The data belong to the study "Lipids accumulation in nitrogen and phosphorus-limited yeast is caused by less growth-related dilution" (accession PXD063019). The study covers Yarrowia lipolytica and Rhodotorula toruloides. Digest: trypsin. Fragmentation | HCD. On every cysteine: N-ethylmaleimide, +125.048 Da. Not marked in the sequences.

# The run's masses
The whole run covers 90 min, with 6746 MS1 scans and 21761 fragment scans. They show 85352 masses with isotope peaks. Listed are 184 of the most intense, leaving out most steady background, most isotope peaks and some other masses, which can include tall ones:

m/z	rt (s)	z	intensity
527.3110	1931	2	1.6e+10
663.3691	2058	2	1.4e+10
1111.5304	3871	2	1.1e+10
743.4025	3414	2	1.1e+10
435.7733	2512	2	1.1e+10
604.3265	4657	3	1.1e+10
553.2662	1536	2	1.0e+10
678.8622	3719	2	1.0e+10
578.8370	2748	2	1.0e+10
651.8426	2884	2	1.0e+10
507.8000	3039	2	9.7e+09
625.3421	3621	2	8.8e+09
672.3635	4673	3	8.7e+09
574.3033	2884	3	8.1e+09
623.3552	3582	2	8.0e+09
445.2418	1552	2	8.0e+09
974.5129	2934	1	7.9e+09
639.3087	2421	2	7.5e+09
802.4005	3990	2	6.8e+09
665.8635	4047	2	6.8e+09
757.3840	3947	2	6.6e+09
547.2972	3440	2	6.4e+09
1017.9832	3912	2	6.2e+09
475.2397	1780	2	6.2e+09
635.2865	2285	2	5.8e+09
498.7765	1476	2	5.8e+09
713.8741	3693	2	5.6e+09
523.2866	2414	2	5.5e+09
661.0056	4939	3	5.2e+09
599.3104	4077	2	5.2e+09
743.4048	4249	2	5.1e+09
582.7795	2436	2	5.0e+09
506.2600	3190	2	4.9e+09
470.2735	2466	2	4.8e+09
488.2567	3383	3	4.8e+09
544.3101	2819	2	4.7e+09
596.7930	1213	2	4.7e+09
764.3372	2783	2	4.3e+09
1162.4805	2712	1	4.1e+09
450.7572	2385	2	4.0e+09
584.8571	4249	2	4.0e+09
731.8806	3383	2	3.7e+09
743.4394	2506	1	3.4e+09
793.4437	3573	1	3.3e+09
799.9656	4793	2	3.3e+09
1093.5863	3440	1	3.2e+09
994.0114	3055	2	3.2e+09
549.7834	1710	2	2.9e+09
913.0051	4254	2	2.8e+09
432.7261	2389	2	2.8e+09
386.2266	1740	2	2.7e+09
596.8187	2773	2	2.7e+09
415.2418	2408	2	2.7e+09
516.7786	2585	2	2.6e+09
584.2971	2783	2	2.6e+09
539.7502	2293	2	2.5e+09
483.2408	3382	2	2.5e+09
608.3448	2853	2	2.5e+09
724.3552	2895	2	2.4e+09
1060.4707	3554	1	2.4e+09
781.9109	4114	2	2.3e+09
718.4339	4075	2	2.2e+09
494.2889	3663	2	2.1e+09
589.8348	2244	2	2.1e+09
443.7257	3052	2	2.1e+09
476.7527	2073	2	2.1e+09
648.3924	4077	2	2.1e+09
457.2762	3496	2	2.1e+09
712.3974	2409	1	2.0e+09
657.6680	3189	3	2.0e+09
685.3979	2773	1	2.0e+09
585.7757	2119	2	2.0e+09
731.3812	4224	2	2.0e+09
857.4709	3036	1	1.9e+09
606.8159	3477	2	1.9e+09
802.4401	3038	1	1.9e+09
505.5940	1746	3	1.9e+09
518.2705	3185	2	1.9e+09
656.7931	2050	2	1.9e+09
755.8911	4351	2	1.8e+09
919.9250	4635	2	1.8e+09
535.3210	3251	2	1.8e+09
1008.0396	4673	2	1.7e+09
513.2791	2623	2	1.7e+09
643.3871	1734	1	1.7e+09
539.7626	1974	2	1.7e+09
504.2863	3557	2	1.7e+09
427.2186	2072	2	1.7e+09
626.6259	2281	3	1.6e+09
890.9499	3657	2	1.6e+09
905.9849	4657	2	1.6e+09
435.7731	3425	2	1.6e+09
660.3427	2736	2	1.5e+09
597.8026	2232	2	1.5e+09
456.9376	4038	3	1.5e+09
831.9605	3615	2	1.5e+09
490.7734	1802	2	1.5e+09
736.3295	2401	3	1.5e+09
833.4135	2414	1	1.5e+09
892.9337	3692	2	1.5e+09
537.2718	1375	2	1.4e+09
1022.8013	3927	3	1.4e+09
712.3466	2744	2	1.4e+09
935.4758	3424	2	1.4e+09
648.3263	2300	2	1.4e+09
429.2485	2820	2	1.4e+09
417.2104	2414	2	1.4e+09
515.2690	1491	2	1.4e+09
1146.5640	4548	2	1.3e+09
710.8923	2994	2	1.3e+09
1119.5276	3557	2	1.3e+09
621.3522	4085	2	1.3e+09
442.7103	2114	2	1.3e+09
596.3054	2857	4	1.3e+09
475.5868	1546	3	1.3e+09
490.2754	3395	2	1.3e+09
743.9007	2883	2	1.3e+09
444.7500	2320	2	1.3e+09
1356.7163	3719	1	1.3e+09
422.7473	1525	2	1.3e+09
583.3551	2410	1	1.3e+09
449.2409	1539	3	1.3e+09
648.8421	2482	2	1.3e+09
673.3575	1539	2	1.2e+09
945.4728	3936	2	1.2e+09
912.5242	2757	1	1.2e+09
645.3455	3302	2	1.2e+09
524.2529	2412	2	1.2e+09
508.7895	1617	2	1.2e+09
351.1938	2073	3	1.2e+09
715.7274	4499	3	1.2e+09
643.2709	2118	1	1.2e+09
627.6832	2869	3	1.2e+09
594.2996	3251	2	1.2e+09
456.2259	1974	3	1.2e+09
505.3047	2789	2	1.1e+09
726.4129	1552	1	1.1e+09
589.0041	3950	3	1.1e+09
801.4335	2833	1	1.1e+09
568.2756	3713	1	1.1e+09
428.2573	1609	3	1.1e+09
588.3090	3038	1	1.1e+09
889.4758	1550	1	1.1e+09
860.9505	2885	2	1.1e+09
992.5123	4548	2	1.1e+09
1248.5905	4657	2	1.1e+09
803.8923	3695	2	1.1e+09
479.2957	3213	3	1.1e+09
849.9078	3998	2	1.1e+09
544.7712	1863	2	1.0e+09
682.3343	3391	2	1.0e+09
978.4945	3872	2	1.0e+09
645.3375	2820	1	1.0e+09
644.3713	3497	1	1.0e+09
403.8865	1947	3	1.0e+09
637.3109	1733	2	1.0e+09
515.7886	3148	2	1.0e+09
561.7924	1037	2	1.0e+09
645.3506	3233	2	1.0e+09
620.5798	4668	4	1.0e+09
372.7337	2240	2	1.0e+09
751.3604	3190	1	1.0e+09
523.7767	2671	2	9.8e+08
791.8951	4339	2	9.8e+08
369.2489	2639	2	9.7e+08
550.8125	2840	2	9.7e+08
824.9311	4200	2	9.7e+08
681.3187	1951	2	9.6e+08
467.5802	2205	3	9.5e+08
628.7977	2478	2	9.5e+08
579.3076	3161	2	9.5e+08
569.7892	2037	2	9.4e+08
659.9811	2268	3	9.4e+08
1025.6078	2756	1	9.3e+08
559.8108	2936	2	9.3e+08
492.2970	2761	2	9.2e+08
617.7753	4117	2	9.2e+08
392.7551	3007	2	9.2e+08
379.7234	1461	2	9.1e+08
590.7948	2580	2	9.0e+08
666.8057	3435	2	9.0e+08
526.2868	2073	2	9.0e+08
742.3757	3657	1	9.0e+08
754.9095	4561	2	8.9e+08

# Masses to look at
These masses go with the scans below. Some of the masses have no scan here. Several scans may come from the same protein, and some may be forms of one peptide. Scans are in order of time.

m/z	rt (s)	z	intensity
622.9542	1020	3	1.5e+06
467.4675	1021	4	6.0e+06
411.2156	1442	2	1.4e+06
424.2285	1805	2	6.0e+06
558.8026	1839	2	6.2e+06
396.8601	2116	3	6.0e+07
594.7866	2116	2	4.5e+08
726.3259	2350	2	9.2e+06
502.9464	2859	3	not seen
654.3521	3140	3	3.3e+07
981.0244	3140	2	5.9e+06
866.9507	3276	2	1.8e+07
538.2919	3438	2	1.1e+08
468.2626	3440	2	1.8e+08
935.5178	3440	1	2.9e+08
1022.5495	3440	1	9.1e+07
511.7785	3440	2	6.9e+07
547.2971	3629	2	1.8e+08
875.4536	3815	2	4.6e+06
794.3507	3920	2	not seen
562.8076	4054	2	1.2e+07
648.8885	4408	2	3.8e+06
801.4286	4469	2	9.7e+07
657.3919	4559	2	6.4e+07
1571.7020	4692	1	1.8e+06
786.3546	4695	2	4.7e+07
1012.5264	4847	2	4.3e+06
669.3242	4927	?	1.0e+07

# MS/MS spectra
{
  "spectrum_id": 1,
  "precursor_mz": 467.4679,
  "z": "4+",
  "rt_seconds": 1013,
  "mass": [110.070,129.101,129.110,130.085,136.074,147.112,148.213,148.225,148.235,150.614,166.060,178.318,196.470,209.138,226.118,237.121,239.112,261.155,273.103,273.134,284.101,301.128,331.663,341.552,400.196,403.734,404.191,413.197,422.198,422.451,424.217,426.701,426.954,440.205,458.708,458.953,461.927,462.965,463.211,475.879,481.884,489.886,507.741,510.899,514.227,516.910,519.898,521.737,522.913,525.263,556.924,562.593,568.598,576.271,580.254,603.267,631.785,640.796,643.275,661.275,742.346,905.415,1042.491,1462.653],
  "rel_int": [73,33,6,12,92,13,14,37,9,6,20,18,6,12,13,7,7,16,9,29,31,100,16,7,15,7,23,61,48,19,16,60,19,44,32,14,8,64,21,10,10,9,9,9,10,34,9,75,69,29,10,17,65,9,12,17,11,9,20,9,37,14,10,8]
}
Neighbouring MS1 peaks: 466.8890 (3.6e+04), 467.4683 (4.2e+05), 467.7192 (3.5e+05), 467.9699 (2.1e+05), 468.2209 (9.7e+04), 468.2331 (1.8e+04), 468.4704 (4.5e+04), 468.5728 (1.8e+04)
Peak labels: 147.112 -> y1, 261.155 -> y2, 424.217 -> y3, 525.263 -> y4, 331.663 -> y5²⁺, 413.197 -> y6²⁺, 489.886 -> y11³⁺, 522.913 -> y12³⁺, 568.598 -> y13³⁺, 426.701 -> y13⁴⁺, 301.128 -> b2, 400.196 -> b3, 521.737 -> b8²⁺, 603.267 -> b9²⁺, 481.884 -> b11³⁺, 129.101 -> y1-H2O, 130.085 -> y1-NH3, 404.191 -> y6-H2O²⁺, 273.134 -> a2, 462.965 -> parent-H2O⁴⁺, 463.211 -> parent-NH3⁴⁺, 239.112 -> int. HT, 110.070 -> imm(H), 136.074 -> imm(Y), 426.954 -> y13⁴⁺ M+1
Assignment: YHVQNREDYHTYNK 99%
From: U3 small nucleolar ribonucleoprotein protein IMP3 (FGENESH: predicted gene_5.254, A0A0K3CD76)

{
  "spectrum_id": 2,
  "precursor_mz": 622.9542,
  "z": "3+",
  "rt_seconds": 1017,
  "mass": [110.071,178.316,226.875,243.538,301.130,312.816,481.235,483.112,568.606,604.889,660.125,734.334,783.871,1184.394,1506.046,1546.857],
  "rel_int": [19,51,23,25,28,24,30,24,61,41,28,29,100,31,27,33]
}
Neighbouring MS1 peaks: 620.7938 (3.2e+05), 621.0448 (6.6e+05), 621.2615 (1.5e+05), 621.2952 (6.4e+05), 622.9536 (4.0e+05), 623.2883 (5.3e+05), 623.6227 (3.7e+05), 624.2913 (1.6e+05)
Peak labels: 734.334 -> y11²⁺, 783.871 -> y12²⁺, 301.130 -> b2, 110.071 -> imm(H)
Assignment: YHVQNREDYHTYNK 60%
From: U3 small nucleolar ribonucleoprotein protein IMP3 (FGENESH: predicted gene_5.254, A0A0K3CD76), if the peptide is right

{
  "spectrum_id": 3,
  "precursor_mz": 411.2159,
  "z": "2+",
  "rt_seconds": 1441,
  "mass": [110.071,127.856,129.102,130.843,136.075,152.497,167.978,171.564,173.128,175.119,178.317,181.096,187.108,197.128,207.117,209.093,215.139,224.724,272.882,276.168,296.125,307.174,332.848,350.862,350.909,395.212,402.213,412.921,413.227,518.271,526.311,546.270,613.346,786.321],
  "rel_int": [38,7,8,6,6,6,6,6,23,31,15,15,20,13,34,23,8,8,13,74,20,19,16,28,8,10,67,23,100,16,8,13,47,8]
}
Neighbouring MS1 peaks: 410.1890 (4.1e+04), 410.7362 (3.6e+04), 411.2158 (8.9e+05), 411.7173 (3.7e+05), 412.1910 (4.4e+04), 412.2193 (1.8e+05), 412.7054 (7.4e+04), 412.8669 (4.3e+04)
Peak labels: 175.119 -> y1, 276.168 -> y2, 413.227 -> y3, 526.311 -> y4, 613.346 -> y5, 307.174 -> y5²⁺, 209.093 -> b2, 296.125 -> b3, 546.270 -> b5, 395.212 -> y3-H2O, 181.096 -> a2, 518.271 -> a5, 402.213 -> parent-H2O²⁺, 110.071 -> imm(H)
Assignment: [-17.0265]-QPSLHTR 99%
From: Voltage-dependent ion-selective channel (Rt10032_c13g4990, A0A511KKS7)

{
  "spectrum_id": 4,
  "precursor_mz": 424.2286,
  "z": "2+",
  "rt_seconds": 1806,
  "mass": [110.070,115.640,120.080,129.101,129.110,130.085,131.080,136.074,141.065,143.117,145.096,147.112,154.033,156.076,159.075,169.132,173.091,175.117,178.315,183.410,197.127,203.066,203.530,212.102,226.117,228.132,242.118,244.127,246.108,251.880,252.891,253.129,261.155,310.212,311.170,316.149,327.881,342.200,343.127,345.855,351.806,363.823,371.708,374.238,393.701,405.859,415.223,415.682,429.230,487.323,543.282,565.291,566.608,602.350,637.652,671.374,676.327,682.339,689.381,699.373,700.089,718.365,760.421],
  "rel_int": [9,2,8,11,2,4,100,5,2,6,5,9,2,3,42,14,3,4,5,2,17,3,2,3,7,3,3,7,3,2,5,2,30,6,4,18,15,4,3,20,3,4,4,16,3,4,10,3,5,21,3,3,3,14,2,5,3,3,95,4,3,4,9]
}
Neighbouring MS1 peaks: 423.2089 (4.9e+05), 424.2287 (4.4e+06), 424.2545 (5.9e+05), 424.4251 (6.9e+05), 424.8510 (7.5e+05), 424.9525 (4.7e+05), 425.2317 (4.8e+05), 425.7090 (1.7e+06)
Peak labels: 147.112 -> y1, 261.155 -> y2, 374.238 -> y3, 487.323 -> y4, 602.350 -> y5, 689.381 -> y6, 760.421 -> y7, 159.075 -> b2, 246.108 -> b3, 129.101 -> y1-H2O, 130.085 -> y1-NH3, 244.127 -> y2-NH3, 671.374 -> y6-H2O, 371.708 -> y7-H2O²⁺, 141.065 -> b2-H2O, 343.127 -> b4-H2O, 131.080 -> a2, 415.223 -> parent-H2O²⁺, 203.066 -> int. SD, 228.132 -> int. LN, 316.149 -> int. SDL, 342.200 -> int. DLL, 429.230 -> int. SDLL
Assignment: SASDLLNK 99%
From: Voltage-dependent ion-selective channel (Rt10032_c13g4990, A0A511KKS7)

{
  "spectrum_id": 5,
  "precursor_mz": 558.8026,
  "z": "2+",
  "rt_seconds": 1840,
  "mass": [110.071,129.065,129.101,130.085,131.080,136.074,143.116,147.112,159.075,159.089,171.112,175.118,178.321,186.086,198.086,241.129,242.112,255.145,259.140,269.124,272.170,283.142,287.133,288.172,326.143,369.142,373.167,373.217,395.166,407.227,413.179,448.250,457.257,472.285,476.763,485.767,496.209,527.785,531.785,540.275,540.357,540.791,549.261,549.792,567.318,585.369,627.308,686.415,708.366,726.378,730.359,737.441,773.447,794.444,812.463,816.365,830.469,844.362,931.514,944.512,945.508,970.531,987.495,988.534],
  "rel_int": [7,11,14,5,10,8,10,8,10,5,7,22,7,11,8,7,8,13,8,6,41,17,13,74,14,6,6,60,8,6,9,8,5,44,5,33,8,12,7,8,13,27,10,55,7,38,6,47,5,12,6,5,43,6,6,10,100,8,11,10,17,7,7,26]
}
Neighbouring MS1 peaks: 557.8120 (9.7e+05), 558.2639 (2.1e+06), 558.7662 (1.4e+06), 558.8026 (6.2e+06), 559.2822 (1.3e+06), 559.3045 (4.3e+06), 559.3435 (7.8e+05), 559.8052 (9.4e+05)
Peak labels: 175.118 -> y1, 272.170 -> y2, 373.217 -> y3, 472.285 -> y4, 585.369 -> y5, 686.415 -> y6, 773.447 -> y7, 830.469 -> y8, 931.514 -> y9, 988.534 -> y10, 129.065 -> b2, 186.086 -> b3, 287.133 -> b4, 255.145 -> y2-NH3, 812.463 -> y8-H2O, 407.227 -> y8-NH3²⁺, 457.257 -> y9-H2O²⁺, 970.531 -> y10-H2O, 485.767 -> y10-H2O²⁺, 269.124 -> b4-H2O, 326.143 -> b5-H2O, 413.179 -> b6-H2O, 627.308 -> b8-H2O, 726.378 -> b9-H2O, 259.140 -> a4, 549.792 -> parent-H2O²⁺, 131.080 -> int. GT-CO, 159.075 -> int. GT
Assignment: GAGTGSTLVTPR 99%
From: BY PROTMAP: gi|342319035|gb|EGU10987.1| Proteophosphoglycan ppg4 [Rhodotorula glutinis ATCC 204091] (FGENESH: predicted gene_14.72, A0A0K3CTV1)

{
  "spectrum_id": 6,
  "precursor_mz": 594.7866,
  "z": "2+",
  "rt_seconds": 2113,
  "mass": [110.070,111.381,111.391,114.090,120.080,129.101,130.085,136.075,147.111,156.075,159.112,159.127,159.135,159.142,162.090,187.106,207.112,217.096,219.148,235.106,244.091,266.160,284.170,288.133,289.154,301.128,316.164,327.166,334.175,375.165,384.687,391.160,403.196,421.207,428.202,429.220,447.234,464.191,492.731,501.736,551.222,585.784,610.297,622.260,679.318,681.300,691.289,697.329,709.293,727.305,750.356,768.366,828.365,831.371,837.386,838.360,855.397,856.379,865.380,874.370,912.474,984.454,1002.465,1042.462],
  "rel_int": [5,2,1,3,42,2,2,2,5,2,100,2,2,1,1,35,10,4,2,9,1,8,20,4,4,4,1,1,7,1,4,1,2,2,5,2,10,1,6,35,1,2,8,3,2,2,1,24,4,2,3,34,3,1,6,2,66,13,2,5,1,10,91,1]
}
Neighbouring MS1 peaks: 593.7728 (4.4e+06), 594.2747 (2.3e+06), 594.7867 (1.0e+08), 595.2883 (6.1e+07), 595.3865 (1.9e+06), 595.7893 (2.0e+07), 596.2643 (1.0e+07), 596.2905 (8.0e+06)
Peak labels: 147.111 -> y1, 284.170 -> y2, 447.234 -> y3, 610.297 -> y4, 697.329 -> y5, 768.366 -> y6, 384.687 -> y6²⁺, 855.397 -> y7, 428.202 -> y7²⁺, 1002.465 -> y8, 501.736 -> y8²⁺, 187.106 -> b2, 334.175 -> b3, 421.207 -> b4, 1042.462 -> b9, 129.101 -> y1-H2O, 130.085 -> y1-NH3, 266.160 -> y2-H2O, 429.220 -> y3-H2O, 679.318 -> y5-H2O, 750.356 -> y6-H2O, 837.386 -> y7-H2O, 984.454 -> y8-H2O, 492.731 -> y8-H2O²⁺, 316.164 -> b3-H2O, 403.196 -> b4-H2O, 159.112 -> a2, 585.784 -> parent-H2O²⁺, 207.112 -> int. FS-CO, 217.096 -> int. FS-H2O, 235.106 -> int. FS, 301.128 -> int. YH, 464.191 -> int. YYH, 551.222 -> int. SYYH, 110.070 -> imm(H), 120.080 -> imm(F), 136.075 -> imm(Y)
Assignment: SVFSASYYHK 99%
From: Voltage-dependent ion-selective channel (Rt10032_c13g4990, A0A511KKS7)

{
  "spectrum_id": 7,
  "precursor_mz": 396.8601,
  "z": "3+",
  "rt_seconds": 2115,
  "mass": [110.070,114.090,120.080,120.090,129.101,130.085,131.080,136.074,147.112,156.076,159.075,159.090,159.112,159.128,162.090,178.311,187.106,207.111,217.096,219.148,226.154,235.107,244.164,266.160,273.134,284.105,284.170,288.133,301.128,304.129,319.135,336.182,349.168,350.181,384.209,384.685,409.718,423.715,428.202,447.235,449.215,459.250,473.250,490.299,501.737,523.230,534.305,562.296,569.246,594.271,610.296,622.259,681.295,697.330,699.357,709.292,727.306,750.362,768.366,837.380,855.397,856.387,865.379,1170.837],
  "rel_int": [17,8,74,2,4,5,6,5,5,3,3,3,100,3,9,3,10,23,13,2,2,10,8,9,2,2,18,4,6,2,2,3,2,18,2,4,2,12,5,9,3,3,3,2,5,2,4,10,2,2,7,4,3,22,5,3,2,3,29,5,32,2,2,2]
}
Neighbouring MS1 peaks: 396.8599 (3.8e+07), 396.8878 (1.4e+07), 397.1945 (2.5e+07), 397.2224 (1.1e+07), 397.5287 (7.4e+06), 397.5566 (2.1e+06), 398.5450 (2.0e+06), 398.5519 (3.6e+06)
Same neutral mass as scan 6, in a different charge state and at about the same time. Recurring here: scan 6's y3, y4, y5, y6, y6²⁺, y7, y7²⁺ and y8²⁺.
Peak labels: 147.112 -> y1, 284.170 -> y2, 447.235 -> y3, 610.296 -> y4, 697.330 -> y5, 349.168 -> y5²⁺, 768.366 -> y6, 384.685 -> y6²⁺, 855.397 -> y7, 428.202 -> y7²⁺, 501.737 -> y8²⁺, 187.106 -> b2, 129.101 -> y1-H2O, 130.085 -> y1-NH3, 266.160 -> y2-H2O, 750.362 -> y6-H2O, 837.380 -> y7-H2O, 159.112 -> a2, 131.080 -> int. SA-CO, 159.075 -> int. SA, 207.111 -> int. FS-CO, 217.096 -> int. FS-H2O, 235.107 -> int. FS, 273.134 -> int. YH-CO, 301.128 -> int. YH, 110.070 -> imm(H), 120.080 -> imm(F), 136.074 -> imm(Y)
Assignment: SVFSASYYHK 99%
From: Voltage-dependent ion-selective channel (Rt10032_c13g4990, A0A511KKS7)

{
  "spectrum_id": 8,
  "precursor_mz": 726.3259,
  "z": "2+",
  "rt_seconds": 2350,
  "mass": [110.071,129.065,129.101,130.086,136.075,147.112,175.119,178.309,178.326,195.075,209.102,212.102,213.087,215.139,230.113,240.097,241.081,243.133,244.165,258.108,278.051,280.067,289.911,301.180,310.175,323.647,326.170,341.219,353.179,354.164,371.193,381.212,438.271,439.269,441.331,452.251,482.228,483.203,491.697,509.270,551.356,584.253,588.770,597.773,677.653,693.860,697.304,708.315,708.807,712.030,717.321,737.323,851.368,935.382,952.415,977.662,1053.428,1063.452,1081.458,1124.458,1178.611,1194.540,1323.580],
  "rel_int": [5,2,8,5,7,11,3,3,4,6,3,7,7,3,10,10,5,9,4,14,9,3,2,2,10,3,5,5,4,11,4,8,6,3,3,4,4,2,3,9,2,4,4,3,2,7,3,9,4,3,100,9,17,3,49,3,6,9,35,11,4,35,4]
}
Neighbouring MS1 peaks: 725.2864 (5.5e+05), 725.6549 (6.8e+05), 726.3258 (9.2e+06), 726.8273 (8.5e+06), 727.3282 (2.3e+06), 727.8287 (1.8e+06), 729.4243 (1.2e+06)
Peak labels: 147.112 -> y1, 310.175 -> y2, 381.212 -> y3, 452.251 -> y4, 509.270 -> y5, 737.323 -> y6, 851.368 -> y7, 952.415 -> y8, 1081.458 -> y9, 1194.540 -> y10, 597.773 -> y10²⁺, 1323.580 -> y11, 258.108 -> b2, 371.193 -> b3, 129.101 -> y1-H2O, 130.086 -> y1-NH3, 935.382 -> y8-NH3, 1063.452 -> y9-H2O, 588.770 -> y10-H2O²⁺, 240.097 -> b2-H2O, 241.081 -> b2-NH3, 353.179 -> b3-H2O, 354.164 -> b3-NH3, 482.228 -> b4-H2O, 483.203 -> b4-NH3, 584.253 -> b5-NH3, 1053.428 -> b9-H2O, 1124.458 -> b10-H2O, 230.113 -> a2, 717.321 -> parent-H2O²⁺, 129.065 -> int. GA, 215.139 -> int. EL-CO, 243.133 -> int. EL, 136.075 -> imm(Y)
Assignment: QELETNCGAAYK 99%
From: RHTO0S06e06458g1_1 (RHTO0S_06e06458g, A0A061B291)

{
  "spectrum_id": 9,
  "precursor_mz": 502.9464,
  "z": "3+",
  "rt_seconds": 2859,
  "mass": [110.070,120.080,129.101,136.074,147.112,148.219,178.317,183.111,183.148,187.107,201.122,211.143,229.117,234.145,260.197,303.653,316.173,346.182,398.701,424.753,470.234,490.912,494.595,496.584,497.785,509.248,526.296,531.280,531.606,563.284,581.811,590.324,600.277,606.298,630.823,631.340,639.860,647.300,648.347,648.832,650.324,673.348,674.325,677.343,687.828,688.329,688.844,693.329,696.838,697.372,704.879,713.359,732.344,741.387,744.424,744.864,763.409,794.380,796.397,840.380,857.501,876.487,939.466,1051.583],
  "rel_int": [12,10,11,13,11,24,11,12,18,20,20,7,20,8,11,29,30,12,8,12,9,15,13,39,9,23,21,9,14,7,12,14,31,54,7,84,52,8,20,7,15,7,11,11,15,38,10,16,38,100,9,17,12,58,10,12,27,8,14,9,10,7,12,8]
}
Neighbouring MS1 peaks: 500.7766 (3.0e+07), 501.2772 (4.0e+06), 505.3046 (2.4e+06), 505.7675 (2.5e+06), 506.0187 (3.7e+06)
Peak labels: 147.112 -> y1, 234.145 -> y2, 631.340 -> y6, 316.173 -> y6²⁺, 744.424 -> y7, 857.501 -> y8, 497.785 -> y9²⁺, 1051.583 -> y10, 526.296 -> y10²⁺, 590.324 -> y11²⁺, 639.860 -> y12²⁺, 697.372 -> y13²⁺, 229.117 -> b2, 650.324 -> b6, 763.409 -> b7, 876.487 -> b8, 129.101 -> y1-H2O, 581.811 -> y11-NH3²⁺, 201.122 -> a2, 110.070 -> imm(H)
Assignment: LDVQGHLLPATQSK 99%
From: Voltage-dependent ion-selective channel (Rt10032_c13g4990, A0A511KKS7)

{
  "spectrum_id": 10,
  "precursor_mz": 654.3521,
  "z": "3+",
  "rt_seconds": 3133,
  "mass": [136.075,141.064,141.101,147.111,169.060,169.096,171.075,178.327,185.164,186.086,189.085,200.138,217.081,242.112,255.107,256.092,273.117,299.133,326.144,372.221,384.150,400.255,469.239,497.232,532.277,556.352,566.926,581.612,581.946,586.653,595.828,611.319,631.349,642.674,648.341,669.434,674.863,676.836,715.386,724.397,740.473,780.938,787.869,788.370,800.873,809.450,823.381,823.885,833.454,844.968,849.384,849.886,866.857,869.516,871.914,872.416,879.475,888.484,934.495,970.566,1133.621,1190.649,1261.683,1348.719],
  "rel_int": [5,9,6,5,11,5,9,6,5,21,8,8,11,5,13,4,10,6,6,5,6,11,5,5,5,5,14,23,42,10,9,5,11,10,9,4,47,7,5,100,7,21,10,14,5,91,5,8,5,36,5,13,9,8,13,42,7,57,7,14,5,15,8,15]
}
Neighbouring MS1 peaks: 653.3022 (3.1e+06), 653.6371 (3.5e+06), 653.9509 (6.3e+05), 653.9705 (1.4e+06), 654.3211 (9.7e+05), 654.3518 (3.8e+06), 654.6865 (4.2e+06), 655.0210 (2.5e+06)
Peak labels: 147.111 -> y1, 400.255 -> y4, 556.352 -> y5, 669.434 -> y6, 740.473 -> y7, 869.516 -> y8, 970.566 -> y9, 1133.621 -> y10, 1190.649 -> y11, 595.828 -> y11²⁺, 1261.683 -> y12, 631.349 -> y12²⁺, 1348.719 -> y13, 674.863 -> y13²⁺, 724.397 -> y14²⁺, 780.938 -> y15²⁺, 809.450 -> y16²⁺, 844.968 -> y17²⁺, 888.484 -> y18²⁺, 186.086 -> b2, 273.117 -> b3, 715.386 -> y14-H2O²⁺, 879.475 -> y18-H2O²⁺, 169.060 -> b2-NH3, 255.107 -> b3-H2O, 256.092 -> b3-NH3, 326.144 -> b4-H2O, 384.150 -> b5-NH3, 497.232 -> b6-NH3, 648.341 -> parent-H2O³⁺, 136.075 -> imm(Y)
Assignment: ANSAGIVSAGYTQ[+0.9840]ALRPGVK 99%
From: Voltage-dependent ion-selective channel (Rt10032_c13g4990, A0A511KKS7)

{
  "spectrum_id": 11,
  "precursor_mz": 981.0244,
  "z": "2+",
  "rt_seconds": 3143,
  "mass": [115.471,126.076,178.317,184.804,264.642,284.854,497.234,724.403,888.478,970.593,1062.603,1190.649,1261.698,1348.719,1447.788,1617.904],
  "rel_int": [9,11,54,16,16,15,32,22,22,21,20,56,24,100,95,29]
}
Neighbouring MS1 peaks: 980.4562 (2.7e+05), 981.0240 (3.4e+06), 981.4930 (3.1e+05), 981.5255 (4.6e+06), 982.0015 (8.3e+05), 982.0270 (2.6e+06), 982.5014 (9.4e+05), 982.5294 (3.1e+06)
The same neutral mass as scan 10, in a different charge state and at about the same time. Recurring here: scan 10's y11, y12, y13, y14²⁺ and y18²⁺.
Peak labels: 1190.649 -> y11, 1261.698 -> y12, 1348.719 -> y13, 1447.788 -> y14, 724.403 -> y14²⁺, 1617.904 -> y16, 888.478 -> y18²⁺, 497.234 -> b6-NH3
Assignment: ANSAGIVSAGYTQ[+0.9840]ALRPGVK 70%
From: Voltage-dependent ion-selective channel (Rt10032_c13g4990, A0A511KKS7), if the peptide is right

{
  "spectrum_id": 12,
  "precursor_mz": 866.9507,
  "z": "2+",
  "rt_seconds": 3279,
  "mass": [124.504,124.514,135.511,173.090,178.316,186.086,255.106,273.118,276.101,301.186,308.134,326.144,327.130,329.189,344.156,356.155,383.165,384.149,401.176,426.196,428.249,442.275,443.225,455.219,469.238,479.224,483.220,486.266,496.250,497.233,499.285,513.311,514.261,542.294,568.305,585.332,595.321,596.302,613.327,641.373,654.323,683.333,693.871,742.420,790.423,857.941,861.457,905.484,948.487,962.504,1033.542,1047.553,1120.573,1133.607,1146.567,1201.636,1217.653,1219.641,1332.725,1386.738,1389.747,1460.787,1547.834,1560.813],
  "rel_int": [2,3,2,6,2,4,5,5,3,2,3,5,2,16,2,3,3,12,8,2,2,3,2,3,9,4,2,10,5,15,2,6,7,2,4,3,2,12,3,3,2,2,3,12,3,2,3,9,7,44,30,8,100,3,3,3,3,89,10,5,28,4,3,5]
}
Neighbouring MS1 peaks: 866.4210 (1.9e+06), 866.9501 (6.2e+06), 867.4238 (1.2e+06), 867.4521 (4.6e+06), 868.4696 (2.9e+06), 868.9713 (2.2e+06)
Relative to scan 10, this peptide measures about 228.15 Da lighter. Recurring here: scan 10's b2 and b3. Moved by the same mass: scan 10's y8 to 641.373 (y6 here), y9 to 742.420 (y7 here), y10 to 905.484 (y8 here), y11 to 962.504 (y9 here), y12 to 1033.542 (y10 here).
Peak labels: 173.090 -> y2, 329.189 -> y3, 442.275 -> y4, 513.311 -> y5, 641.373 -> y6, 742.420 -> y7, 905.484 -> y8, 962.504 -> y9, 1033.542 -> y10, 1120.573 -> y11, 1219.641 -> y12, 1332.725 -> y13, 1389.747 -> y14, 1460.787 -> y15, 1547.834 -> y16, 186.086 -> b2, 273.118 -> b3, 344.156 -> b4, 401.176 -> b5, 514.261 -> b6, 613.327 -> b7, 1560.813 -> b16, 1201.636 -> y12-H2O, 255.106 -> b3-H2O, 326.144 -> b4-H2O, 327.130 -> b4-NH3, 383.165 -> b5-H2O, 384.149 -> b5-NH3, 496.250 -> b6-H2O, 497.233 -> b6-NH3, 595.321 -> b7-H2O, 596.302 -> b7-NH3, 683.333 -> b8-NH3, 486.266 -> a6, 585.332 -> a7, 857.941 -> parent-H2O²⁺
Assignment: ANSAGIVSAGYTQALRPG 99%
From: Voltage-dependent ion-selective channel (Rt10032_c13g4990, A0A511KKS7)

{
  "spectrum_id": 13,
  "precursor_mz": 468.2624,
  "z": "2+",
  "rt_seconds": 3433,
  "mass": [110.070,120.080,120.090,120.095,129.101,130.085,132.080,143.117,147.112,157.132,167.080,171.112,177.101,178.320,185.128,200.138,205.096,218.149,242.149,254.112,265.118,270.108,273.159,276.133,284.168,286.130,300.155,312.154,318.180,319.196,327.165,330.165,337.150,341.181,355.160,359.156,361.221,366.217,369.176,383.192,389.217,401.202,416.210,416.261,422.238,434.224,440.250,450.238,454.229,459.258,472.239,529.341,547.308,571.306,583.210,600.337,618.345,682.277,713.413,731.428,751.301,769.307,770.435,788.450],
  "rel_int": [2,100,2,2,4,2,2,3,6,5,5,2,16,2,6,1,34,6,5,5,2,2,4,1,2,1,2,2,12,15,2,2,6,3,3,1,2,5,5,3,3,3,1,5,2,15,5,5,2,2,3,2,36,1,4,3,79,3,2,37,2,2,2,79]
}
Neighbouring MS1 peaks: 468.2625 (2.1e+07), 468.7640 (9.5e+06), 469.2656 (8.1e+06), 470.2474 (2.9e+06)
Peak labels: 147.112 -> y1, 218.149 -> y2, 319.196 -> y3, 434.224 -> y4, 547.308 -> y5, 618.345 -> y6, 731.428 -> y7, 366.217 -> y7²⁺, 788.450 -> y8, 205.096 -> b2, 318.180 -> b3, 389.217 -> b4, 129.101 -> y1-H2O, 130.085 -> y1-NH3, 200.138 -> y2-H2O, 416.210 -> y4-H2O, 600.337 -> y6-H2O, 713.413 -> y7-H2O, 770.435 -> y8-H2O, 177.101 -> a2, 361.221 -> a4, 459.258 -> parent-H2O²⁺, 143.117 -> int. GL-CO, 157.132 -> int. LA-CO, 171.112 -> int. GL, 185.128 -> int. LA, 242.149 -> int. GLA, 300.155 -> int. ALD, 312.154 -> int. LDT-H2O, 330.165 -> int. LDT, 401.202 -> int. ALDT, 120.080 -> imm(F)
Assignment: FGLALDTAK 99%
From: Voltage-dependent ion-selective channel (Rt10032_c13g4990, A0A511KKS7)

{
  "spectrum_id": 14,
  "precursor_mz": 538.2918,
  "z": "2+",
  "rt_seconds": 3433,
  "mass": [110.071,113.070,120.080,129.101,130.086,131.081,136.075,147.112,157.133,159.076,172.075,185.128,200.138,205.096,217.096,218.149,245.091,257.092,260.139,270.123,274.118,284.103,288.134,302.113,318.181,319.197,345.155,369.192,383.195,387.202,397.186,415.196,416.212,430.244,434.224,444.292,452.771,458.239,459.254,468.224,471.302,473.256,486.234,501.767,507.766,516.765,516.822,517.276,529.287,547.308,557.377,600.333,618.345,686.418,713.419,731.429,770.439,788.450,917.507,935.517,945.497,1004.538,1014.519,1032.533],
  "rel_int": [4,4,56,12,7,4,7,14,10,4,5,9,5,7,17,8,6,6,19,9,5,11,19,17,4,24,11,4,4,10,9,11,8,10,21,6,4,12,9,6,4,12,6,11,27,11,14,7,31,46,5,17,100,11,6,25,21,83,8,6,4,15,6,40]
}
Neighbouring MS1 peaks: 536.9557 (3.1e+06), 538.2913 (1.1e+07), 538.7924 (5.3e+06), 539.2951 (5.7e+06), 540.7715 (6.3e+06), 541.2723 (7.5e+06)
Compared with scan 13, this peptide measures about 140.06 Da heavier. Recurring here: scan 13's y1, y2, y3, y4, y5, y6, y7 and y8. Shifted by that mass: that scan's b2 to 345.155 (b4 here), b3 to 458.239 (b5 here).
Peak labels: 147.112 -> y1, 218.149 -> y2, 319.197 -> y3, 434.224 -> y4, 547.308 -> y5, 618.345 -> y6, 731.429 -> y7, 788.450 -> y8, 935.517 -> y9, 1004.538 -> y10, 288.134 -> b3, 345.155 -> b4, 458.239 -> b5, 129.101 -> y1-H2O, 130.086 -> y1-NH3, 200.138 -> y2-H2O, 416.212 -> y4-H2O, 600.333 -> y6-H2O, 713.419 -> y7-H2O, 770.439 -> y8-H2O, 917.507 -> y9-H2O, 459.254 -> y9-H2O²⁺, 270.123 -> b3-H2O, 113.070 -> a2, 260.139 -> a3, 430.244 -> a5, 157.133 -> int. LA-CO, 185.128 -> int. LA, 205.096 -> int. FG, 217.096 -> int. S[-18.0106]F, 274.118 -> int. S[-18.0106]FG, 318.181 -> int. FGL, 387.202 -> int. S[-18.0106]FGL, 120.080 -> imm(F)
Assignment: AS[-18.0106]FGLALDTAK 85%
From: Voltage-dependent ion-selective channel (Rt10032_c13g4990, A0A511KKS7)

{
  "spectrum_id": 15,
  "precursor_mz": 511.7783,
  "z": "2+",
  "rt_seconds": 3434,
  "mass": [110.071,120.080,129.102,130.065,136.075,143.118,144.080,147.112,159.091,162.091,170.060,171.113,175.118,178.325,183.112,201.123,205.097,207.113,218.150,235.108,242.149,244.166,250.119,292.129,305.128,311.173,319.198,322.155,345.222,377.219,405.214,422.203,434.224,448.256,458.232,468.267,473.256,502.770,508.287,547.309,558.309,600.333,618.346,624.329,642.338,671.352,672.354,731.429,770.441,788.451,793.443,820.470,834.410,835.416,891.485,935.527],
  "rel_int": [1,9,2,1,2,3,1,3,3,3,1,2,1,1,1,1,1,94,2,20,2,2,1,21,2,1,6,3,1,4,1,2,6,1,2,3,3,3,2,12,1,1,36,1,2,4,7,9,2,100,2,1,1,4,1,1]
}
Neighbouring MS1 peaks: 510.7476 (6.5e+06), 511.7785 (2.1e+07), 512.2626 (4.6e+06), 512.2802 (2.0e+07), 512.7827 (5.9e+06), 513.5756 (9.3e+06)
Relative to scan 13, this peptide measures about 87.03 Da heavier. The two peak together, so the shorter may have broken off the longer in the ion source. Shared peaks include that scan's y1, y2, y3, y4, y5, y6, y7 and y8. Shifted by that mass: scan 13's b2 to 292.129 (b3 here), b3 to 405.214 (b4 here).
Peak labels: 147.112 -> y1, 218.150 -> y2, 319.198 -> y3, 434.224 -> y4, 547.309 -> y5, 618.346 -> y6, 731.429 -> y7, 788.451 -> y8, 935.527 -> y9, 468.267 -> y9²⁺, 235.108 -> b2, 292.129 -> b3, 405.214 -> b4, 129.102 -> y1-H2O, 201.123 -> y2-NH3, 600.333 -> y6-H2O, 770.441 -> y8-H2O, 207.113 -> a2, 377.219 -> a4, 502.770 -> parent-H2O²⁺, 143.118 -> int. GL-CO, 171.113 -> int. GL, 205.097 -> int. FG, 242.149 -> int. GLA, 120.080 -> imm(F)
Assignment: SFGLALDTAK 99%
From: Voltage-dependent ion-selective channel (Rt10032_c13g4990, A0A511KKS7)

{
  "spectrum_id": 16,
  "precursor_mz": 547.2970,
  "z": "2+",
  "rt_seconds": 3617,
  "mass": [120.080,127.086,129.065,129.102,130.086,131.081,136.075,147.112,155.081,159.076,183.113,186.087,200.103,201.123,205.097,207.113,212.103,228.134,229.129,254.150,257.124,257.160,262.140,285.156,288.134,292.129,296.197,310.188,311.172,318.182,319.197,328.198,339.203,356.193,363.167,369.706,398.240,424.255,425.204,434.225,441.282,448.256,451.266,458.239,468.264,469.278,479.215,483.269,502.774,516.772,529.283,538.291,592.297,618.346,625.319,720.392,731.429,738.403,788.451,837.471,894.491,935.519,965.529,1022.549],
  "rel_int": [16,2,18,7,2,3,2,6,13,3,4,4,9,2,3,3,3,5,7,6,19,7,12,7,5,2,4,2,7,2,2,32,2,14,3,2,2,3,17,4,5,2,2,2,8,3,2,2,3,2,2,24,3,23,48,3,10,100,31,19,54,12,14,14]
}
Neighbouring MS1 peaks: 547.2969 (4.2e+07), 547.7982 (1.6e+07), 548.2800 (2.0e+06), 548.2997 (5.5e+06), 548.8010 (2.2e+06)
Relative to scan 14, the neutral mass is about 18.01 Da heavier. The peaks in common include scan 14's y1, y3, y4, y6, y7, y8 and y9. Shifted by that mass: scan 14's b4 to 363.167, y10 to 1022.549.
Peak labels: 147.112 -> y1, 319.197 -> y3, 434.225 -> y4, 618.346 -> y6, 731.429 -> y7, 788.451 -> y8, 935.519 -> y9, 468.264 -> y9²⁺, 1022.549 -> y10, 159.076 -> b2, 363.167 -> b4, 129.102 -> y1-H2O, 130.086 -> y1-NH3, 201.123 -> y2-NH3, 502.774 -> y10-H2O²⁺, 288.134 -> b3-H2O, 458.239 -> b5-H2O, 131.081 -> a2, 538.291 -> parent-H2O²⁺, 292.129 -> int. SFG, 318.182 -> int. FGL, 120.080 -> imm(F)
Assignment: ASFGLALDTAK 99%
From: Voltage-dependent ion-selective channel (Rt10032_c13g4990, A0A511KKS7)

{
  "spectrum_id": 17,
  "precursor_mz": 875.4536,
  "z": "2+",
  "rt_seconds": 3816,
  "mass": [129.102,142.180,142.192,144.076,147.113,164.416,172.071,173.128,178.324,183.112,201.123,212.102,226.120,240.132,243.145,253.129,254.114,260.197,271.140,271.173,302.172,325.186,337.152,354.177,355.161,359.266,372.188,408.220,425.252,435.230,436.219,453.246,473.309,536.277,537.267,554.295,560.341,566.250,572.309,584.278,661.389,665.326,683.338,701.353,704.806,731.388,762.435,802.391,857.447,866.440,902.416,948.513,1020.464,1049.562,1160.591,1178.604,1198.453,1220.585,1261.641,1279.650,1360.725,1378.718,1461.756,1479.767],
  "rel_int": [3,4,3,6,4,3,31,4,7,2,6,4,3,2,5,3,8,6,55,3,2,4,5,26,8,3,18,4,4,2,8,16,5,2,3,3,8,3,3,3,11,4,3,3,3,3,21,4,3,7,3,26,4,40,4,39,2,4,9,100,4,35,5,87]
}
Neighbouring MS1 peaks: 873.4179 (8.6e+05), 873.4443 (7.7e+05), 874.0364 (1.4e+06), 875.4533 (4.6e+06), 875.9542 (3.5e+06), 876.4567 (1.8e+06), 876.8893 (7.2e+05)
Peak labels: 147.113 -> y1, 260.197 -> y2, 359.266 -> y3, 473.309 -> y4, 560.341 -> y5, 661.389 -> y6, 762.435 -> y7, 948.513 -> y8, 1049.562 -> y9, 1178.604 -> y10, 1279.650 -> y11, 1378.718 -> y12, 1479.767 -> y13, 172.071 -> b2, 271.140 -> b3, 372.188 -> b4, 572.309 -> b6, 701.353 -> b7, 802.391 -> b8, 129.102 -> y1-H2O, 1160.591 -> y10-H2O, 1261.641 -> y11-H2O, 1461.756 -> y13-H2O, 731.388 -> y13-H2O²⁺, 253.129 -> b3-H2O, 254.114 -> b3-NH3, 354.177 -> b4-H2O, 355.161 -> b4-NH3, 453.246 -> b5-H2O, 554.295 -> b6-H2O, 683.338 -> b7-H2O, 144.076 -> a2, 243.145 -> a3, 866.440 -> parent-H2O²⁺, 173.128 -> int. VT-CO, 183.112 -> int. VT-H2O, 201.123 -> int. VT, 302.172 -> int. TVT
Assignment: NGVTVTQ[+0.9840]TWTTSNVLK 99%
From: Voltage-dependent ion-selective channel (Rt10032_c13g4990, A0A511KKS7)

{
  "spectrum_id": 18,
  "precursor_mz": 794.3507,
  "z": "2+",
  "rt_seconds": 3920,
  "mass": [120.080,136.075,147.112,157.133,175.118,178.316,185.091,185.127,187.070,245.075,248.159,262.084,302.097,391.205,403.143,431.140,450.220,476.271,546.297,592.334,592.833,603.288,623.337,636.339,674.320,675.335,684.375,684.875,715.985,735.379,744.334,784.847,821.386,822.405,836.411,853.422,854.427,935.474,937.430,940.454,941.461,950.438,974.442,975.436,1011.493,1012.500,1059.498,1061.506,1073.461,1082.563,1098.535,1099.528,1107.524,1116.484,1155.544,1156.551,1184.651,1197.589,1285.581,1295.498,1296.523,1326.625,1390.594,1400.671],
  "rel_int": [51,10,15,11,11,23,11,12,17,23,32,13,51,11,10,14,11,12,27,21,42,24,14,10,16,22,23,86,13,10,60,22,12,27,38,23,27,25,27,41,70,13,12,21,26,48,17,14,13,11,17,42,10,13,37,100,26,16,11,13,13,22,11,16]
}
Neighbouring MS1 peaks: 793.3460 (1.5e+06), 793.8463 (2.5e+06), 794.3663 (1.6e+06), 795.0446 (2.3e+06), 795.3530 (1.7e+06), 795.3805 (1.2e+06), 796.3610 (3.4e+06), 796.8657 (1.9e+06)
Peak labels: 147.112 -> y1, 450.220 -> y4, 735.379 -> y6, 836.411 -> y7, 935.474 -> y8, 1082.563 -> y9, 1197.589 -> y10, 1326.625 -> y11, 262.084 -> b2, 120.080 -> imm(F)
Assignment: NM[+15.9949]EDFVTWVDTSK 90%
From: U3 small nucleolar ribonucleoprotein protein IMP3 (FGENESH: predicted gene_5.254, A0A0K3CD76)

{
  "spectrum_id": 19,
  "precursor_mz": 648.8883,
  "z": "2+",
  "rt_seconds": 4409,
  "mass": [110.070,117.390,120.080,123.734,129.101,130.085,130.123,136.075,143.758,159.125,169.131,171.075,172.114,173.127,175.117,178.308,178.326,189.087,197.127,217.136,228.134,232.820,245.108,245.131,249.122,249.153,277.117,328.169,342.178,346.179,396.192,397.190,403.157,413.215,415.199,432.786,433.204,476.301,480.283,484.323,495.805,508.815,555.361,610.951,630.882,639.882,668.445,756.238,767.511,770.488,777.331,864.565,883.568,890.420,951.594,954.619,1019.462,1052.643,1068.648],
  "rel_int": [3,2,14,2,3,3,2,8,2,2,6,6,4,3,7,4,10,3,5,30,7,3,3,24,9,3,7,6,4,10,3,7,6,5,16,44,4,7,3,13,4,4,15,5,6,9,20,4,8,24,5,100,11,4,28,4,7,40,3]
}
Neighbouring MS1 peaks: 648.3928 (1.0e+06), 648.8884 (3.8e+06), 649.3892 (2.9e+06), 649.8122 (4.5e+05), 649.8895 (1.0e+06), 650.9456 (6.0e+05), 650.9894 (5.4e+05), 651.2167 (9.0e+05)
Peak labels: 175.117 -> y1, 484.323 -> y4, 555.361 -> y5, 668.445 -> y6, 767.511 -> y7, 864.565 -> y8, 432.786 -> y8²⁺, 951.594 -> y9, 476.301 -> y9²⁺, 1052.643 -> y10, 245.131 -> b2, 346.179 -> b3, 328.169 -> b3-H2O, 415.199 -> b4-H2O, 217.136 -> a2, 639.882 -> parent-H2O²⁺, 171.075 -> int. TS-H2O, 189.087 -> int. TS, 197.127 -> int. PV
Assignment: MLTSPVLAPVIR 99%
From: RHTO0S02e04148g1_1 (RHTO0S_02e04148g, A0A061AG91)

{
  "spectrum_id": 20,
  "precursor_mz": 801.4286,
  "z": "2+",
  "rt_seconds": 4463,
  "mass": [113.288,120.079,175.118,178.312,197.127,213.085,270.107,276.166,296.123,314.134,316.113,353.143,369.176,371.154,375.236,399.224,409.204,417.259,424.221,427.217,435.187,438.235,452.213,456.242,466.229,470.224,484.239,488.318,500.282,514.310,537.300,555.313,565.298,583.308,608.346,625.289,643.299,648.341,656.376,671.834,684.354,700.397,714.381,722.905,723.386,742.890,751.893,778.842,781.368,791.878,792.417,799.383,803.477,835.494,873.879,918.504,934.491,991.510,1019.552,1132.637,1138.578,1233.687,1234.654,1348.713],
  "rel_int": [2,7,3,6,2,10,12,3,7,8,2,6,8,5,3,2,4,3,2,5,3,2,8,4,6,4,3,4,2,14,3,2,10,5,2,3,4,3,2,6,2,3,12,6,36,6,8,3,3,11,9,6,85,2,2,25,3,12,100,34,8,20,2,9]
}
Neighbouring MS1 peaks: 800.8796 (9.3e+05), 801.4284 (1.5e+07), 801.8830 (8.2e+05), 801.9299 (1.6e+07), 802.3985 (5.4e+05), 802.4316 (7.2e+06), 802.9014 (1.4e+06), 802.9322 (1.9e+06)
Peak labels: 175.118 -> y1, 276.166 -> y2, 375.236 -> y3, 488.318 -> y4, 803.477 -> y7, 918.504 -> y8, 1019.552 -> y9, 1132.637 -> y10, 1233.687 -> y11, 1348.713 -> y12, 723.386 -> y13²⁺, 751.893 -> y14²⁺, 369.176 -> b4, 470.224 -> b5, 583.308 -> b6, 684.354 -> b7, 799.383 -> b8, 608.346 -> y11-H2O²⁺, 714.381 -> y13-H2O²⁺, 742.890 -> y14-H2O²⁺, 452.213 -> b5-H2O, 565.298 -> b6-H2O, 781.368 -> b8-H2O, 555.313 -> a6, 792.417 -> parent-H2O²⁺, 213.085 -> int. PD, 270.107 -> int. GPD, 296.123 -> int. PDT-H2O, 314.134 -> int. PDT, 371.154 -> int. GPDT, 427.217 -> int. PDTI, 120.079 -> imm(F)
Assignment: VGPDTITDPAFLVTR 99%
From: U3 small nucleolar ribonucleoprotein protein IMP3 (FGENESH: predicted gene_5.254, A0A0K3CD76)
Probable co-eluting peptide: EEGFFGSFWPGGRK, charge 2, m/z 800.88; its peaks: 316.113 -> b3, 417.259 -> y4, 514.310 -> y5, 934.491 -> y8, 991.510 -> y9, 1138.578 -> y10

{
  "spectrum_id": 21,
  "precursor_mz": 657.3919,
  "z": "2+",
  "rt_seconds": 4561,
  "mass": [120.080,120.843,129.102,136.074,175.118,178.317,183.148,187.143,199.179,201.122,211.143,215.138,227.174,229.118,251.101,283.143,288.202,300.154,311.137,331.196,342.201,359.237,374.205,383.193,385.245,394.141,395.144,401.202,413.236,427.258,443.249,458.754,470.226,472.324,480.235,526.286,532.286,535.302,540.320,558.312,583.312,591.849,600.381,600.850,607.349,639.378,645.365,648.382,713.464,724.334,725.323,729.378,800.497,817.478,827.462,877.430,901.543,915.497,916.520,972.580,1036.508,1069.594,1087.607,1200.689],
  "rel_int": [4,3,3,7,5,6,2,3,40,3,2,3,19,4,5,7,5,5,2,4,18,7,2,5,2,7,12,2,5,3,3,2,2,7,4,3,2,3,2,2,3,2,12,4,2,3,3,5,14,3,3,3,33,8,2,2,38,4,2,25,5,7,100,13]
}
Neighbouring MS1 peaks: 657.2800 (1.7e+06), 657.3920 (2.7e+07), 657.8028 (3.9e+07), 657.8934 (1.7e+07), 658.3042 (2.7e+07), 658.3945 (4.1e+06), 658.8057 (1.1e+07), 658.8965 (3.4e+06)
Peak labels: 175.118 -> y1, 288.202 -> y2, 359.237 -> y3, 472.324 -> y4, 600.381 -> y5, 713.464 -> y6, 800.497 -> y7, 901.543 -> y8, 972.580 -> y9, 1087.607 -> y10, 1200.689 -> y11, 600.850 -> y11²⁺, 227.174 -> b2, 342.201 -> b3, 413.236 -> b4, 1069.594 -> y10-H2O, 535.302 -> y10-H2O²⁺, 591.849 -> y11-H2O²⁺, 583.312 -> b6-H2O, 199.179 -> a2, 385.245 -> a4, 648.382 -> parent-H2O²⁺, 201.122 -> int. SL, 229.118 -> int. LD, 300.154 -> int. LDA, 401.202 -> int. LDAT
Assignment: ILDATSLQLALR 99%
From: pyridoxal kinase (FGENESH: predicted gene_6.61, A0A0K3CED8)

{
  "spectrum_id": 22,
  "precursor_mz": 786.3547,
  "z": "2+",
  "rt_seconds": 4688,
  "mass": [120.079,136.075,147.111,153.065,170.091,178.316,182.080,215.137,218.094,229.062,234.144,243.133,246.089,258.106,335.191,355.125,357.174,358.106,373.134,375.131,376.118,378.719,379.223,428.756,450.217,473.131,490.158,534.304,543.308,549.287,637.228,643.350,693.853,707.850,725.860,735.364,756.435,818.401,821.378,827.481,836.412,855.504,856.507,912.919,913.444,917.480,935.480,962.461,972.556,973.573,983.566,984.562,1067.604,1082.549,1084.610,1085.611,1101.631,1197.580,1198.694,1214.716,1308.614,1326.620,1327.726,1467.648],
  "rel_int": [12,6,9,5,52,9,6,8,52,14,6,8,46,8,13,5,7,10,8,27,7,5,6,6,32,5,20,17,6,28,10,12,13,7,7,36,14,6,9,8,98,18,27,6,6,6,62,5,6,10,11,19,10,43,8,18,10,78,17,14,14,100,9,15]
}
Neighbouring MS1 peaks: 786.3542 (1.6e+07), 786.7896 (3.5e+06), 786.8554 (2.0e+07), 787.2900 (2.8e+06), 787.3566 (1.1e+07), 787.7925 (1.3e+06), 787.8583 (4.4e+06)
Relative to scan 18, this peptide measures about 15.99 Da lighter. Recurring here: that scan's y1, y4, y6, y7, y8, y9, y10 and y11. Shifted by that mass: scan 18's b2 to 246.089.
Peak labels: 147.111 -> y1, 234.144 -> y2, 335.191 -> y3, 450.217 -> y4, 549.287 -> y5, 735.364 -> y6, 836.412 -> y7, 935.480 -> y8, 1082.549 -> y9, 1197.580 -> y10, 1326.620 -> y11, 246.089 -> b2, 375.131 -> b3, 490.158 -> b4, 637.228 -> b5, 818.401 -> y7-H2O, 1308.614 -> y11-H2O, 229.062 -> b2-NH3, 358.106 -> b3-NH3, 473.131 -> b4-NH3, 218.094 -> a2, 376.118 -> int. MED, 120.079 -> imm(F)
Assignment: NMEDFVTWVDTSK 99%
From: U3 small nucleolar ribonucleoprotein protein IMP3 (FGENESH: predicted gene_5.254, A0A0K3CD76)

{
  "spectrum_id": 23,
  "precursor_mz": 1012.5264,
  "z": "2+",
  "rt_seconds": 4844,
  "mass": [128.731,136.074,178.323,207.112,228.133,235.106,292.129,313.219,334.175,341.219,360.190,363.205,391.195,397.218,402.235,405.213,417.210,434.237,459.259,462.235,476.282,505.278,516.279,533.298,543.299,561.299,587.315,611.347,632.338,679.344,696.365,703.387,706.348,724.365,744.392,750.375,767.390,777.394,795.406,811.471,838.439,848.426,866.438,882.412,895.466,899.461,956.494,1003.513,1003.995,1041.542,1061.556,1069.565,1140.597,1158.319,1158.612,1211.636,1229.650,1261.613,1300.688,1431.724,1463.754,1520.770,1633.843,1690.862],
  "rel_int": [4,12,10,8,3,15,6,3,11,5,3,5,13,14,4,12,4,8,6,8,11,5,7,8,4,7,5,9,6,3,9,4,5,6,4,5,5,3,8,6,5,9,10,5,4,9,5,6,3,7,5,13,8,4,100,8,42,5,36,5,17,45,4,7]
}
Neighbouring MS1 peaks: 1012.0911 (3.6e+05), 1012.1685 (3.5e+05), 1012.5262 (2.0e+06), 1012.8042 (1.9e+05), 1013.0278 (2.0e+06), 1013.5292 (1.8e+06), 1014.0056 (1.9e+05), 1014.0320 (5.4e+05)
Peak labels: 397.218 -> y4, 611.347 -> y6, 811.471 -> y8, 1061.556 -> y10, 1158.612 -> y11, 1229.650 -> y12, 1300.688 -> y13, 1463.754 -> y14, 1520.770 -> y15, 1633.843 -> y16, 1690.862 -> y17, 895.466 -> y18²⁺, 235.106 -> b2, 334.175 -> b3, 391.195 -> b4, 561.299 -> b6, 724.365 -> b7, 795.406 -> b8, 866.438 -> b9, 1140.597 -> y11-H2O, 1211.636 -> y12-H2O, 543.299 -> b6-H2O, 706.348 -> b7-H2O, 777.394 -> b8-H2O, 848.426 -> b9-H2O, 207.112 -> a2, 696.365 -> a7, 838.439 -> a9, 1003.513 -> parent-H2O²⁺, 1003.995 -> parent-NH3²⁺, 228.133 -> int. AVG, 292.129 -> int. GYA, 341.219 -> int. AVGL, 405.213 -> int. LGYA, 136.074 -> imm(Y)
Assignment: YAVGLGYAAPSYTVTLHGLA 99%
From: Voltage-dependent ion-selective channel (Rt10032_c13g4990, A0A511KKS7)

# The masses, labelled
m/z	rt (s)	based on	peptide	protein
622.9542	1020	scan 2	YHVQNREDYHTYNK (uncertain)	U3 small nucleolar ribonucleoprotein protein IMP3 (A0A0K3CD76), if the peptide is right
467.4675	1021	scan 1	YHVQNREDYHTYNK	U3 small nucleolar ribonucleoprotein protein IMP3 (A0A0K3CD76)
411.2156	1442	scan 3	[-17.0265]-QPSLHTR	Voltage-dependent ion-selective channel (A0A511KKS7)
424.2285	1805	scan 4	SASDLLNK	Voltage-dependent ion-selective channel (A0A511KKS7)
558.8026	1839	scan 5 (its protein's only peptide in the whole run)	GAGTGSTLVTPR	BY PROTMAP: gi|342319035|gb|EGU10987.1| Proteophosphoglycan ppg4 [Rhodotorula glutinis ATCC 204091] (A0A0K3CTV1) (rests on one peptide)
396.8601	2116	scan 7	SVFSASYYHK	Voltage-dependent ion-selective channel (A0A511KKS7)
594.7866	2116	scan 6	SVFSASYYHK	Voltage-dependent ion-selective channel (A0A511KKS7)
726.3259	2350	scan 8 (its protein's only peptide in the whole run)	QELETNCGAAYK	RHTO0S06e06458g1_1 (A0A061B291) (rests on one peptide)
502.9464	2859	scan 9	LDVQGHLLPATQSK	Voltage-dependent ion-selective channel (A0A511KKS7)
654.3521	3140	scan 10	ANSAGIVSAGYTQ[+0.9840]ALRPGVK	Voltage-dependent ion-selective channel (A0A511KKS7)
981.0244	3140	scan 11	ANSAGIVSAGYTQ[+0.9840]ALRPGVK (uncertain)	Voltage-dependent ion-selective channel (A0A511KKS7), if the peptide is right
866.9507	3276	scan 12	ANSAGIVSAGYTQALRPG	Voltage-dependent ion-selective channel (A0A511KKS7)
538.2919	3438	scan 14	AS[-18.0106]FGLALDTAK	Voltage-dependent ion-selective channel (A0A511KKS7)
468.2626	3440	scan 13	FGLALDTAK	Voltage-dependent ion-selective channel (A0A511KKS7)
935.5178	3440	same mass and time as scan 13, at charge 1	FGLALDTAK	Voltage-dependent ion-selective channel (A0A511KKS7)
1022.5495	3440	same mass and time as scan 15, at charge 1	SFGLALDTAK	Voltage-dependent ion-selective channel (A0A511KKS7)
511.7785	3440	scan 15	SFGLALDTAK	Voltage-dependent ion-selective channel (A0A511KKS7)
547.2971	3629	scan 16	ASFGLALDTAK	Voltage-dependent ion-selective channel (A0A511KKS7)
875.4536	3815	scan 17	NGVTVTQ[+0.9840]TWTTSNVLK	Voltage-dependent ion-selective channel (A0A511KKS7)
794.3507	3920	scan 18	NM[+15.9949]EDFVTWVDTSK	U3 small nucleolar ribonucleoprotein protein IMP3 (A0A0K3CD76)
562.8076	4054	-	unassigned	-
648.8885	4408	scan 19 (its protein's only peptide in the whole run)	MLTSPVLAPVIR	RHTO0S02e04148g1_1 (A0A061AG91) (rests on one peptide)
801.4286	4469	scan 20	VGPDTITDPAFLVTR	U3 small nucleolar ribonucleoprotein protein IMP3 (A0A0K3CD76)
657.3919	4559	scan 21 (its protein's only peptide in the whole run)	ILDATSLQLALR	pyridoxal kinase (A0A0K3CED8) (rests on one peptide)
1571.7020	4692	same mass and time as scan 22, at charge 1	NMEDFVTWVDTSK	U3 small nucleolar ribonucleoprotein protein IMP3 (A0A0K3CD76)
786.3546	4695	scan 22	NMEDFVTWVDTSK	U3 small nucleolar ribonucleoprotein protein IMP3 (A0A0K3CD76)
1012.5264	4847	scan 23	YAVGLGYAAPSYTVTLHGLA	Voltage-dependent ion-selective channel (A0A511KKS7)
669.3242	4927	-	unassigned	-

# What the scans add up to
- Scans 1, 18, 20 and 22: 3 peptides of U3 small nucleolar ribonucleoprotein protein IMP3 (FGENESH: predicted gene_5.254, A0A0K3CD76). These scans cover residues 35-48 and 161-188 of its 227 residues. Scan 2 may belong here too.
- Scans 3, 4, 6, 7, 9, 10, 12, 13, 14, 15, 16, 17 and 23: 11 peptides of Voltage-dependent ion-selective channel (Rt10032_c13g4990, A0A511KKS7). These scans cover residues 28-35, 82-97, 112-125, 135-141, 181-200, 203-212 and 254-284 of its 300 residues. Scan 11 may belong here too.